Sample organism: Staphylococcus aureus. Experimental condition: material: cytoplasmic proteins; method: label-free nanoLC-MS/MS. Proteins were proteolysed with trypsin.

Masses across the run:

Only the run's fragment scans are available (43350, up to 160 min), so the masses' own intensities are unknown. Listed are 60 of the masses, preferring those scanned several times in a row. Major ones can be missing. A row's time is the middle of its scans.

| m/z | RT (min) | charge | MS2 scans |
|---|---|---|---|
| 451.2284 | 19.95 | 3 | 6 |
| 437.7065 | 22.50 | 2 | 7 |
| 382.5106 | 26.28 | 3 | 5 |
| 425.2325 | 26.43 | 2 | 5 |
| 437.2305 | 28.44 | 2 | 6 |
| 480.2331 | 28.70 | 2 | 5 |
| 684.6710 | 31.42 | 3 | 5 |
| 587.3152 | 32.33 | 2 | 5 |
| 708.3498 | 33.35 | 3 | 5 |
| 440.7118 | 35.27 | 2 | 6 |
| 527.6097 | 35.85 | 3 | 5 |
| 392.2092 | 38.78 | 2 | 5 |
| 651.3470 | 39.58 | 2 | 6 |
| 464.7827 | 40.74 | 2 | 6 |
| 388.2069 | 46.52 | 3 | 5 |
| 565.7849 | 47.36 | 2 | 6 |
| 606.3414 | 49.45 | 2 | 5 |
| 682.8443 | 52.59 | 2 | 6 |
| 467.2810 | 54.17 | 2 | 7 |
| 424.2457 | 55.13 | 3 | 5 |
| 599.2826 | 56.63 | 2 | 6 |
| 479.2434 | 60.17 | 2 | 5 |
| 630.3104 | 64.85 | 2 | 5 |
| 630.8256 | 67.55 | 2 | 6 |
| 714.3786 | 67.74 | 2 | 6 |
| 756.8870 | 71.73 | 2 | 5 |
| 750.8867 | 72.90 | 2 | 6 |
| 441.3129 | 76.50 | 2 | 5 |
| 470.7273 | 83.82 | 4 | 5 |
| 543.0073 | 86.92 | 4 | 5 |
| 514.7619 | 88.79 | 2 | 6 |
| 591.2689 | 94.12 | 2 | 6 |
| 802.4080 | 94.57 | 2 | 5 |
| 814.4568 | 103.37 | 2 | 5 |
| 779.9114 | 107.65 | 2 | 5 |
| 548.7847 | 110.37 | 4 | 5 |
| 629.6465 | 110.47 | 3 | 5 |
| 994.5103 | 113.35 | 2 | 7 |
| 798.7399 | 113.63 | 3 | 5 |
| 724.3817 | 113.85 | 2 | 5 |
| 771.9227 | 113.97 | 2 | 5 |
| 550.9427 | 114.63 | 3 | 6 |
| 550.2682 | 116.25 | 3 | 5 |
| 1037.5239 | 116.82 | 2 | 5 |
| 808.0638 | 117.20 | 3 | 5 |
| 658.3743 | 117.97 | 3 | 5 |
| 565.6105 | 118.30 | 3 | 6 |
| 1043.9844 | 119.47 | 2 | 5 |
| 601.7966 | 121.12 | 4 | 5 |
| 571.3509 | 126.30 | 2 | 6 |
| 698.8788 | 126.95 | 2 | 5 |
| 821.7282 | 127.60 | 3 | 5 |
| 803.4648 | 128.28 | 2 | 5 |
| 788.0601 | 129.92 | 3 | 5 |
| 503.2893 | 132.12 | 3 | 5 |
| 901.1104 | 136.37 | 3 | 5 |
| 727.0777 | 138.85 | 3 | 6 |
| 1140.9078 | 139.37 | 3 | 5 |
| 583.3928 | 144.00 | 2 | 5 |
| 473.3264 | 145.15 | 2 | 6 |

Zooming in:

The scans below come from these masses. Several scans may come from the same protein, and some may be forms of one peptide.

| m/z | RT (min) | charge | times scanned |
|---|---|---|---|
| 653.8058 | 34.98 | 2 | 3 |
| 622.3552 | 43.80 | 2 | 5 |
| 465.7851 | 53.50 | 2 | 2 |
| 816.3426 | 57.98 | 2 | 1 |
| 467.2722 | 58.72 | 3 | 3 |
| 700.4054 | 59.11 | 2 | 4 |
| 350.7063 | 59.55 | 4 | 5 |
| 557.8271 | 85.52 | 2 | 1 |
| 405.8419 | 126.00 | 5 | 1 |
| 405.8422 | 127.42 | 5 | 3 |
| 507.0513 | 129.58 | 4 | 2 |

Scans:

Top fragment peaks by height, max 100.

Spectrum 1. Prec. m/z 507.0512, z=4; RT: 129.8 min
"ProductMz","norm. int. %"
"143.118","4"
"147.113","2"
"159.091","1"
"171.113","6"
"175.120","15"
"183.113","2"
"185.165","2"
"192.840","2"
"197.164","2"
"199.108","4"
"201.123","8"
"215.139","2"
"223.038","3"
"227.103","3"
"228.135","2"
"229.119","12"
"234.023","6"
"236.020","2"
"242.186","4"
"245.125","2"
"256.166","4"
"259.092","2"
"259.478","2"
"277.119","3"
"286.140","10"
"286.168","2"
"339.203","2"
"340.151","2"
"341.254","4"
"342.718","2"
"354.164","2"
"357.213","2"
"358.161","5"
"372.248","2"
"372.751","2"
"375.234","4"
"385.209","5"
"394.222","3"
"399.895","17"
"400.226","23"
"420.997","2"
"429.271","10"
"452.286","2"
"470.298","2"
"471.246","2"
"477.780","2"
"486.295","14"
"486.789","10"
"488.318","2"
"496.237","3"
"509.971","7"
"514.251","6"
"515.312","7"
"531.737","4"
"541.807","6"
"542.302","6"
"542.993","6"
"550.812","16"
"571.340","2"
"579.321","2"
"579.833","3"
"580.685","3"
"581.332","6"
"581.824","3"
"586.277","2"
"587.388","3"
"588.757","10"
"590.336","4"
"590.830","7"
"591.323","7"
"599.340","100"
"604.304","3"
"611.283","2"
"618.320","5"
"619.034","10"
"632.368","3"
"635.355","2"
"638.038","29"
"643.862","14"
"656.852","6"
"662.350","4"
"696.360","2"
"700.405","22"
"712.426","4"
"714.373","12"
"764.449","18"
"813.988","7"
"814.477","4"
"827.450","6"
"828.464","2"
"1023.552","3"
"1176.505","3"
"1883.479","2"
Marked peaks: y1 at 175.120 | y9²⁺ at 515.312 | y10²⁺ at 579.833 | y11²⁺ at 643.862 | y12²⁺ at 700.405 | y13²⁺ at 764.449 | y13³⁺ at 509.971 | y14²⁺ at 813.988 | y14³⁺ at 542.993 | y15³⁺ at 580.685 | y16³⁺ at 619.034 | y17³⁺ at 638.038 | b2 at 171.113 | b3 at 286.140 | y11-NH3²⁺ at 635.355 | a2 at 143.118 | GDIV internal at 385.209
Interpretation: LGDIVKIQETRPLSATKR 99%
Likely co-fragmented peptide: IKVEELDPENNRVILSR [z=4] - b2 at 242.186 | b3 at 341.254 | y3 at 375.234 | b4 at 470.298 | y4 at 488.318 | y5 at 587.388 | b5 at 599.340 | b6 at 712.426 | b7 at 827.450

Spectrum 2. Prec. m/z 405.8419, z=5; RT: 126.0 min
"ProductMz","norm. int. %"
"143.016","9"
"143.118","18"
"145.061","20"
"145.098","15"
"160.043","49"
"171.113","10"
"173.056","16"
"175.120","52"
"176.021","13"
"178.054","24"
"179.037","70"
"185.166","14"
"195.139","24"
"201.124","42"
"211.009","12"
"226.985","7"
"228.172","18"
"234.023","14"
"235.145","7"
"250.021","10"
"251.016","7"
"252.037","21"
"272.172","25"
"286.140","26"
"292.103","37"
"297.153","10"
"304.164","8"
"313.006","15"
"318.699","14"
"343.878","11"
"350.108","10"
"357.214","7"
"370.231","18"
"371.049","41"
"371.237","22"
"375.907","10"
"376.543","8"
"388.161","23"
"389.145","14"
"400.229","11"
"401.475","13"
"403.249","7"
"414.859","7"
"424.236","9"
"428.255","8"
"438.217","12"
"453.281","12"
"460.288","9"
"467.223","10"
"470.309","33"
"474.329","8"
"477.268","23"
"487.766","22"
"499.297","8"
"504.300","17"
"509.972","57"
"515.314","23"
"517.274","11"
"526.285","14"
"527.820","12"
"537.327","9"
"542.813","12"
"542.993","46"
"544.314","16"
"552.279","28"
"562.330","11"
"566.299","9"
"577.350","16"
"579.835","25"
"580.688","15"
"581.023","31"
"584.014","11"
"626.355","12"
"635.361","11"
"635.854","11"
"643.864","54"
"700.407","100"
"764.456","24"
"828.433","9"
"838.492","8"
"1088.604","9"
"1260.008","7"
The same neutral mass as scan 1, at another charge, but 4 min earlier. Recurring here: that scan's y9²⁺, y10²⁺, y11²⁺, y12²⁺, y13²⁺, y13³⁺, y14³⁺ and y15³⁺.
Marked peaks: y1 at 175.120 | y5 at 562.330 | y9²⁺ at 515.314 | y9³⁺ at 343.878 | y10²⁺ at 579.835 | y11²⁺ at 643.864 | y12²⁺ at 700.407 | y13²⁺ at 764.456 | y13³⁺ at 509.972 | y14³⁺ at 542.993 | y15³⁺ at 580.688 | b2 at 171.113 | b3 at 286.140 | a2 at 143.118 | y15³⁺ 13C at 581.023
Interpretation: LGDIVKIQETRPLSATKR 99%

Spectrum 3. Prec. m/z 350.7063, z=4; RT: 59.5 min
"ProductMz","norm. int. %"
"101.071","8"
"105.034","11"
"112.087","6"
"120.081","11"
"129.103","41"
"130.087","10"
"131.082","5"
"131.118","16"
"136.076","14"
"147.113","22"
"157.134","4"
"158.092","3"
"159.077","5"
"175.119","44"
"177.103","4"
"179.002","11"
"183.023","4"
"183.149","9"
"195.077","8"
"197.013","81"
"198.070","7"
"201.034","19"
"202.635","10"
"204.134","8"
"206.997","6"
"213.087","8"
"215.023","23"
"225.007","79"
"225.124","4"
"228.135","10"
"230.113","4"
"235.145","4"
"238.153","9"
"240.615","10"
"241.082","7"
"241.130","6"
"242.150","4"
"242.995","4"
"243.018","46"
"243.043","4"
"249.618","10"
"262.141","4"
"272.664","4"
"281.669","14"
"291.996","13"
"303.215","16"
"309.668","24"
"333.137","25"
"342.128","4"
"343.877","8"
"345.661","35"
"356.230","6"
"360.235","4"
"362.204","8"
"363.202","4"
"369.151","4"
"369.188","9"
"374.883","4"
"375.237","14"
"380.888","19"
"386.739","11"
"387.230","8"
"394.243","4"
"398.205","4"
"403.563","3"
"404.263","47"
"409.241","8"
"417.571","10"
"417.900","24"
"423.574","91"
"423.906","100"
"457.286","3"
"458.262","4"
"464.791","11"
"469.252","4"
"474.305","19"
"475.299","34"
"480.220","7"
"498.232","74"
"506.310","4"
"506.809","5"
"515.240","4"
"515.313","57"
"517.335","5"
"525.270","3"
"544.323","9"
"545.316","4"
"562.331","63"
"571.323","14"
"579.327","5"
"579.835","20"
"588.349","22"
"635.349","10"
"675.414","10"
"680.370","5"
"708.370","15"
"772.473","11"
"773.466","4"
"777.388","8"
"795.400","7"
Relative to scan 2, the neutral mass is about 625.38 Da lighter. Shared peaks include scan 2's y1, y5, y9²⁺, y9³⁺ and y10²⁺.
Marked peaks: y1 at 175.119 | y2 at 303.215 | y3 at 404.263 | y3²⁺ at 202.635 | y4 at 475.299 | y4²⁺ at 238.153 | y5 at 562.331 | y5²⁺ at 281.669 | y6 at 675.414 | y7 at 772.473 | y7²⁺ at 386.739 | y8²⁺ at 464.791 | y9²⁺ at 515.313 | y9³⁺ at 343.877 | y10²⁺ at 579.835 | b2 at 242.150 | b6²⁺ at 363.202 | y1-NH3 at 158.092 | y4-H2O at 457.286 | y5-H2O at 544.323 | y5-H2O²⁺ at 272.664 | y9-H2O²⁺ at 506.310 | y10-NH3²⁺ at 571.323 | y11-NH3²⁺ at 635.349 | b2-NH3 at 225.124 | b6-NH3 at 708.370 | imm(Q) at 101.071 | imm(R-NH3) at 112.087 | y9-H2O²⁺ 13C at 506.809
Interpretation: IQETRPLSATKR 99%

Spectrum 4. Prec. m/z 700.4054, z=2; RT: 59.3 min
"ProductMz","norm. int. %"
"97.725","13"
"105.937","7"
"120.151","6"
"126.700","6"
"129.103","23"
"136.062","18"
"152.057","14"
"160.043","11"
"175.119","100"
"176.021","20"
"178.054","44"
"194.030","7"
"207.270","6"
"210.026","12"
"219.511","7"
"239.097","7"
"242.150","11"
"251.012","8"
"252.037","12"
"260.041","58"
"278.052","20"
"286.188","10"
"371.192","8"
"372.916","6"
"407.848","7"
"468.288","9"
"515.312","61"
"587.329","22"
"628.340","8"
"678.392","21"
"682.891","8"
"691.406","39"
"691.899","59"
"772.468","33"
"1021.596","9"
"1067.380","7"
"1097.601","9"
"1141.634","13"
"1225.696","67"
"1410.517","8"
Same neutral mass as scan 3, at another charge and at about the same time. The peaks in common include that scan's b2, y1, y7 and y9²⁺.
Marked peaks: y1 at 175.119 | y7 at 772.468 | y9²⁺ at 515.312 | b2 at 242.150 | b3 at 371.192 | b5 at 628.340 | b10 at 1097.601 | b11 at 1225.696 | y2-NH3 at 286.188 | y10-NH3 at 1141.634 | parent-H2O²⁺ at 691.406 | parent-NH3²⁺ at 691.899
Interpretation: IQETRPLSATKR 90%

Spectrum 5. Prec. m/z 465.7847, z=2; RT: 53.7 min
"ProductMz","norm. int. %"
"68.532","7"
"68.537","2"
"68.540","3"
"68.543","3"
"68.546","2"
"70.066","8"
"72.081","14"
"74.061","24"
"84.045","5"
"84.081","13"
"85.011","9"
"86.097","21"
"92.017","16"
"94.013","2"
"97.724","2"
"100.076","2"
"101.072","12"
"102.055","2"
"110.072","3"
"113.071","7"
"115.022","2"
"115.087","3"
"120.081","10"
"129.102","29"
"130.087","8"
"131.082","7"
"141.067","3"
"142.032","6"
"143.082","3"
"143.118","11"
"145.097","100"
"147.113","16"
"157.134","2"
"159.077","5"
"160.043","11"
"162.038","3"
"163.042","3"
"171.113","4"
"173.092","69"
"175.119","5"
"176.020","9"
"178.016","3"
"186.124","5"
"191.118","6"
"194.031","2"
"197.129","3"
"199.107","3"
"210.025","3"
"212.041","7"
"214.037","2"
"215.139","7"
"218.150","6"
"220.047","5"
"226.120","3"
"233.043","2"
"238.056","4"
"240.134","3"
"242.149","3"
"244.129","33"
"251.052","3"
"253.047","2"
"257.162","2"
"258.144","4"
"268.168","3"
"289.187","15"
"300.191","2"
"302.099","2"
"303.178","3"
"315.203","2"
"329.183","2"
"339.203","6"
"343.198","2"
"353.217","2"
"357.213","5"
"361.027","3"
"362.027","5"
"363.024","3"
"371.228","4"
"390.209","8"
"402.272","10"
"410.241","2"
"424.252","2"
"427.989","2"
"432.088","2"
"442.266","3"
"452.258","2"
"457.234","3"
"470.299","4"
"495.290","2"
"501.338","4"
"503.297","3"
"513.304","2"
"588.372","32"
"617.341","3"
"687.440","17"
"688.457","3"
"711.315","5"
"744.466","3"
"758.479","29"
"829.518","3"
Marked peaks: y1 at 147.113 | y2 at 218.150 | y3 at 289.187 | y4 at 402.272 | y5 at 501.338 | y6 at 588.372 | y7 at 687.440 | y8 at 758.479 | y9 at 829.518 | b2 at 173.092 | b3 at 244.129 | b4 at 343.198 | y1-H2O at 129.102 | y1-NH3 at 130.087 | y8-NH3²⁺ at 371.228 | b3-H2O at 226.120 | a1 at 74.061 | a2 at 145.097 | a4 at 315.203 | AA-CO internal at 115.087 | AA internal at 143.082 | AV-CO internal at 143.118 | AV internal at 171.113 | AVS-H2O internal at 240.134 | AAV internal at 242.149 | AVS internal at 258.144 | SVI internal at 300.191 | AAVS internal at 329.183 | AVSV internal at 357.213 | imm(V) at 72.081 | imm(K-NH3) at 84.081 | imm(L/I) at 86.097
Interpretation: TAAVSVIAAK 99%

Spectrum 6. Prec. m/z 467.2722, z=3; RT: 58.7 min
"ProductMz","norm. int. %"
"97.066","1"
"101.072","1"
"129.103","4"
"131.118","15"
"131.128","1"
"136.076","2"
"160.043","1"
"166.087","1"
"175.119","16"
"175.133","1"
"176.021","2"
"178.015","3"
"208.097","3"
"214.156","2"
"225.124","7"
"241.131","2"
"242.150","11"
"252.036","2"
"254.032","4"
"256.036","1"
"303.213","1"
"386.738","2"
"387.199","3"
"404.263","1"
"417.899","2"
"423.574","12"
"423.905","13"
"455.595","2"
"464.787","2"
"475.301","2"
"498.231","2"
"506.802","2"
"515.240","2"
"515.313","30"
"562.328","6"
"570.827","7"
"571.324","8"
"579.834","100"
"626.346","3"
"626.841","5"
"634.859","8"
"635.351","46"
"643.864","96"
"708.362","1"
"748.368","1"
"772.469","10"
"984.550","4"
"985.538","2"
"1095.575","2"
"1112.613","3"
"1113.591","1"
Same neutral mass as scan 3, in a different charge state. Recurring here: that scan's y3, y4, y5, y7, y7²⁺, y8²⁺, y9²⁺ and y10²⁺.
Marked peaks: y1 at 175.119 | y2 at 303.213 | y3 at 404.263 | y4 at 475.301 | y5 at 562.328 | y7 at 772.469 | y7²⁺ at 386.738 | y8²⁺ at 464.787 | y9²⁺ at 515.313 | y10²⁺ at 579.834 | y11²⁺ at 643.864 | b2 at 242.150 | y9-NH3²⁺ at 506.802 | y10-H2O²⁺ at 570.827 | y10-NH3²⁺ at 571.324 | y11-H2O²⁺ at 634.859 | y11-NH3²⁺ at 635.351 | b2-NH3 at 225.124 | b6-NH3 at 708.362 | a2 at 214.156 | ETR internal at 387.199 | imm(Q) at 101.072
Interpretation: IQETRPLSATKR 99%

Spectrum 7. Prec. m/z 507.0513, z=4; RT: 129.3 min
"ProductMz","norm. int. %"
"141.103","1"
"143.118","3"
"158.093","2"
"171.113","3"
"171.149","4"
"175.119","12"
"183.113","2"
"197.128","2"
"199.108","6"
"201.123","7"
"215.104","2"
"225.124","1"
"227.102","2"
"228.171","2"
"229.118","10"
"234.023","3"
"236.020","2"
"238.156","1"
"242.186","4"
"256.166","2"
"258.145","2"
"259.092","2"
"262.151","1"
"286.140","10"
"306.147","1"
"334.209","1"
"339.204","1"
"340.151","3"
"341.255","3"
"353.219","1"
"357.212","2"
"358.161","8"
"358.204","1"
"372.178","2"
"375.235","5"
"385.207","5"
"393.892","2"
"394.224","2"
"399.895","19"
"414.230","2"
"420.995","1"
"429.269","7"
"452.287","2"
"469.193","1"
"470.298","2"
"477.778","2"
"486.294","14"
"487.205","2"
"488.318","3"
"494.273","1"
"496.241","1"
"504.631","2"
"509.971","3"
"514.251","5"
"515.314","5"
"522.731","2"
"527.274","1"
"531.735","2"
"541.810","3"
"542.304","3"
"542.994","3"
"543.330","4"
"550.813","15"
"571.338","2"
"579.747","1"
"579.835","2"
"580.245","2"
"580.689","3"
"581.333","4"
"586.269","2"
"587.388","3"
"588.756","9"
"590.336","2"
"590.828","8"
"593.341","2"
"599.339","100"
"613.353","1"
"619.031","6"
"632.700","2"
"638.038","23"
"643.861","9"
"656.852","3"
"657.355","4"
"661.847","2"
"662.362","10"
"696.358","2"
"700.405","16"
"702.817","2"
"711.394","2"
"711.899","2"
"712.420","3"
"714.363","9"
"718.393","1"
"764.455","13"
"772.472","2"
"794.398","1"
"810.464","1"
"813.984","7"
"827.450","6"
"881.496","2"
Same precursor as scan 1. Shared peaks include scan 1's y12²⁺, y13²⁺, y13³⁺, y14²⁺, y14³⁺, y15³⁺, y16³⁺ and y17³⁺.
Marked peaks: y1 at 175.119 | y4²⁺ at 238.156 | y7 at 772.472 | y9²⁺ at 515.314 | y10²⁺ at 579.835 | y11²⁺ at 643.861 | y12²⁺ at 700.405 | y13²⁺ at 764.455 | y13³⁺ at 509.971 | y14²⁺ at 813.984 | y14³⁺ at 542.994 | y15³⁺ at 580.689 | y16³⁺ at 619.031 | y17³⁺ at 638.038 | b2 at 171.113 | b3 at 286.140 | y1-NH3 at 158.093 | a2 at 143.118 | a3 at 258.145 | GDIV internal at 385.207 | y14³⁺ 13C at 543.330
Interpretation: LGDIVKIQETRPLSATKR 99%
Likely co-fragmented peptide: IKVEELDPENNRVILSR [z=4] - b2 at 242.186 | y2 at 262.151 | b3 at 341.255 | y3 at 375.235 | b4 at 470.298 | y4 at 488.318 | y5 at 587.388 | b5 at 599.339 | b6 at 712.420 | b7 at 827.450

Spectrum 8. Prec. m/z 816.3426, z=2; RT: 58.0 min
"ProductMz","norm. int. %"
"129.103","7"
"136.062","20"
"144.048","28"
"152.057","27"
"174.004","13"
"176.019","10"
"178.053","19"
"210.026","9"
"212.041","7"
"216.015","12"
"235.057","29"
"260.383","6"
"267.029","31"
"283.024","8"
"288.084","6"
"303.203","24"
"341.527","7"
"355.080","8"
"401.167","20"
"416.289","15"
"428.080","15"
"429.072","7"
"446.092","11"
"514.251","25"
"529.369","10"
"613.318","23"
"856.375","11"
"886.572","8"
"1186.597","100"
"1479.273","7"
Marked peaks: no ion series assigned
Interpretation: no reliable match

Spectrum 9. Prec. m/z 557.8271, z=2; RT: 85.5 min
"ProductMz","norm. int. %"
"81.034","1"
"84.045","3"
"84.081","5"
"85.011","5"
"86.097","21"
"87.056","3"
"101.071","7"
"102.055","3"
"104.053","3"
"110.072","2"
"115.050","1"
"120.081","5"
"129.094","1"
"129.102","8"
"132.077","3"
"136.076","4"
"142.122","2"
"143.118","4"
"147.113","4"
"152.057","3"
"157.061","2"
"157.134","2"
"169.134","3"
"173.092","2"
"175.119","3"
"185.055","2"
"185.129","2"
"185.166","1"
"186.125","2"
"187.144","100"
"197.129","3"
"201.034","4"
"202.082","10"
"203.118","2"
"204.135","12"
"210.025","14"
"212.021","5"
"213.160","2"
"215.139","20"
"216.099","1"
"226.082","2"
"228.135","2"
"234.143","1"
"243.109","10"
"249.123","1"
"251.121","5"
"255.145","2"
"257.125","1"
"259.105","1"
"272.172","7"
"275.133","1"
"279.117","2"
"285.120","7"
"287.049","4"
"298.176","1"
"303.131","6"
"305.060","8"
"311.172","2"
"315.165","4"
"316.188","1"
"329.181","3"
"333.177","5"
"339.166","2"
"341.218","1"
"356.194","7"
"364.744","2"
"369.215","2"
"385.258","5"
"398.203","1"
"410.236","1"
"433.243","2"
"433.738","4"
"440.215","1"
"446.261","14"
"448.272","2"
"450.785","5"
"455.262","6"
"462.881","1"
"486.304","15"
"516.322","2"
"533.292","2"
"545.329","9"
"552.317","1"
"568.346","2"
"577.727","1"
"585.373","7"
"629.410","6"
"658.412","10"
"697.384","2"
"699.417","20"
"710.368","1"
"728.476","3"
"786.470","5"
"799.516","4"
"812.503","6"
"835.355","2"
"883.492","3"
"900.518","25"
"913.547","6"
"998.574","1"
Marked peaks: y1 at 147.113 | y2 at 204.135 | y3 at 333.177 | y4 at 446.261 | y5 at 545.329 | y6 at 658.412 | y7 at 786.470 | y8 at 900.518 | b2 at 215.139 | b3 at 329.181 | y1-H2O at 129.102 | y2-H2O at 186.125 | y3-H2O at 315.165 | y8-NH3 at 883.492 | b2-H2O at 197.129 | b3-H2O at 311.172 | b4-NH3 at 440.215 | b5-H2O at 552.317 | a2 at 187.144 | LV-CO internal at 185.166 | LV internal at 213.160 | IN internal at 228.135 | NQ internal at 243.109 | QLV internal at 341.218 | INQ internal at 356.194 | NQLV internal at 455.262 | imm(E-H2O) at 84.045 | imm(K-NH3) at 84.081 | imm(L/I) at 86.097 | imm(N) at 87.056 | imm(Q) at 101.071 | imm(E) at 102.055
Interpretation: TINQLVLEGK 99%

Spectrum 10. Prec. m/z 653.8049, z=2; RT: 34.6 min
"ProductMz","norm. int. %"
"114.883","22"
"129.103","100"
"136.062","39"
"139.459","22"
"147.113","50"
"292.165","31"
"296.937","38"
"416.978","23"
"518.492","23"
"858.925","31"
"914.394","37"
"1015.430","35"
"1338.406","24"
Marked peaks: y1 at 147.113 | y8 at 914.394 | y9 at 1015.430 | b2 at 292.165 | y1-H2O at 129.103
Interpretation: YKTHDENNSAK 90%

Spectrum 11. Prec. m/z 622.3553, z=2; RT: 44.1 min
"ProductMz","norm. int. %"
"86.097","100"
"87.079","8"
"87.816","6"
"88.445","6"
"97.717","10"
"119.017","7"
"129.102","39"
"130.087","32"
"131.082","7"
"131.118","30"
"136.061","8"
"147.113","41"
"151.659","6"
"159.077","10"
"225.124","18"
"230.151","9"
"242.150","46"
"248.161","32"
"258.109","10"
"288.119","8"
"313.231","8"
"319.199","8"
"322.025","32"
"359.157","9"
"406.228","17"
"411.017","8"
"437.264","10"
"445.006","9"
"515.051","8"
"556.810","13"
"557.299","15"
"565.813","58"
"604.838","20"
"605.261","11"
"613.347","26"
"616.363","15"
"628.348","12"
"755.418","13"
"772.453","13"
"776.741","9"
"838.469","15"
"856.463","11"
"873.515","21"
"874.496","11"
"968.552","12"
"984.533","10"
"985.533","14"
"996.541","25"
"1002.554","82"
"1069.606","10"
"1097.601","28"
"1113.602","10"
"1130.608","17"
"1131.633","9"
Relative to scan 6, this peptide measures about 156.10 Da lighter. Recurring here: that scan's b2. Moved by the same mass: that scan's y2 to 147.113 (y1 here), y3 to 248.161 (y2 here), y4 to 319.199 (y3 here), y5 to 406.228 (y4 here), y7 to 616.363 (y6 here).
Marked peaks: y1 at 147.113 | y2 at 248.161 | y3 at 319.199 | y4 at 406.228 | y6 at 616.363 | y7 at 772.453 | y8 at 873.515 | y8²⁺ at 437.264 | y9 at 1002.554 | y10 at 1130.608 | y10²⁺ at 565.813 | b2 at 242.150 | b5 at 628.348 | b7 at 838.469 | b9 at 996.541 | b10 at 1097.601 | y1-H2O at 129.102 | y1-NH3 at 130.087 | y2-H2O at 230.151 | y9-H2O at 984.533 | y9-NH3 at 985.533 | y10-NH3 at 1113.602 | y10-H2O²⁺ at 556.810 | y10-NH3²⁺ at 557.299 | b2-NH3 at 225.124 | a9 at 968.552 | a10 at 1069.606 | parent-H2O²⁺ at 613.347 | SA-CO internal at 131.082 | SA internal at 159.077 | QE internal at 258.109 | QET internal at 359.157 | imm(L/I) at 86.097
Interpretation: IQETRPLSATK 99%

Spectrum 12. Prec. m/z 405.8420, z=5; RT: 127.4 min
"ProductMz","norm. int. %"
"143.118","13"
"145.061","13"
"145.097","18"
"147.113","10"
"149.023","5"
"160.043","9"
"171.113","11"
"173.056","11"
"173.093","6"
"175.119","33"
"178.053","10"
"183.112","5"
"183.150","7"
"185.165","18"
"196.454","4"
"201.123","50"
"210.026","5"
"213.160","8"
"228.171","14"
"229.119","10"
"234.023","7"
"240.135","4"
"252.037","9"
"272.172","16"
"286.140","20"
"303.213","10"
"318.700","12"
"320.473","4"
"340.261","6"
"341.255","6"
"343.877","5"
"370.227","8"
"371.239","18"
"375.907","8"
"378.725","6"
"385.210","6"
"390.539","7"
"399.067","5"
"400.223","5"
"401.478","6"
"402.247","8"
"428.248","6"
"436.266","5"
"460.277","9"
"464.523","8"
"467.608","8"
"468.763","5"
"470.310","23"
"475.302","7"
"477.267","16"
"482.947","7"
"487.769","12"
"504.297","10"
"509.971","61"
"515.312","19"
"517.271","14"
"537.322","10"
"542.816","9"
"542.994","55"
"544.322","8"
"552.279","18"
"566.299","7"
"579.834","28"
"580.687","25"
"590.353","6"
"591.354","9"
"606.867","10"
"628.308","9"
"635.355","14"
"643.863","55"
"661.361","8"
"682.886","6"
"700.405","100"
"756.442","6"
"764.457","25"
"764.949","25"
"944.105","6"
Same precursor as scan 2. The peaks in common include scan 2's y9³⁺, y10²⁺, y11²⁺, y12²⁺, y13²⁺, y13³⁺, y14³⁺ and y15³⁺.
Marked peaks: y1 at 175.119 | y2 at 303.213 | y4 at 475.302 | y9²⁺ at 515.312 | y9³⁺ at 343.877 | y10²⁺ at 579.834 | y11²⁺ at 643.863 | y12²⁺ at 700.405 | y13²⁺ at 764.457 | y13³⁺ at 509.971 | y14³⁺ at 542.994 | y15³⁺ at 580.687 | b2 at 171.113 | b3 at 286.140 | y5-H2O at 544.322 | y11-NH3²⁺ at 635.355 | a2 at 143.118 | GD-CO internal at 145.061 | AT-CO internal at 145.097 | GD internal at 173.056 | AT internal at 173.093 | LS-H2O internal at 183.112 | IV-CO internal at 185.165 | LS internal at 201.123 | IV internal at 213.160 | VK internal at 228.171 | DI internal at 229.119 | IVK internal at 341.255 | GDIV internal at 385.210
Interpretation: LGDIVKIQETRPLSATKR 99%

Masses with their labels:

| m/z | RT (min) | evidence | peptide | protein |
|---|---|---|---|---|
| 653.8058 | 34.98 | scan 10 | YKTHDENNSAK | rpsQ |
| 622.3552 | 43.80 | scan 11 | IQETRPLSATK | rpsQ |
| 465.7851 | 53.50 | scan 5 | TAAVSVIAAK | sbnB |
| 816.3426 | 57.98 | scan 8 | unknown | - |
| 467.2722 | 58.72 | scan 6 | IQETRPLSATKR | rpsQ |
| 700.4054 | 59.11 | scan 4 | IQETRPLSATKR | rpsQ |
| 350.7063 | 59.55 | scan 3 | IQETRPLSATKR | rpsQ |
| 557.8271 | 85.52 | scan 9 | TINQLVLEGK | sbnB |
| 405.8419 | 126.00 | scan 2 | LGDIVKIQETRPLSATKR | rpsQ |
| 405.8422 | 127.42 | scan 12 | LGDIVKIQETRPLSATKR | rpsQ |
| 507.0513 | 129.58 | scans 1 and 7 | LGDIVKIQETRPLSATKR | rpsQ |

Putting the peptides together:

- Scans 1, 2, 3, 4, 6, 7, 10, 11 and 12: 4 peptides of Small ribosomal subunit protein uS17 (rpsQ, Q99S30). These scans cover residues 46-74 of its 87 residues.
- Scans 5 and 9: 2 peptides of Ornithine cyclodeaminase / Siderophore staphylobactin biosynthesis protein SbnB (sbnB, A0A8G2MA60). These scans cover residues 123-132 and 265-274 of its 336 residues.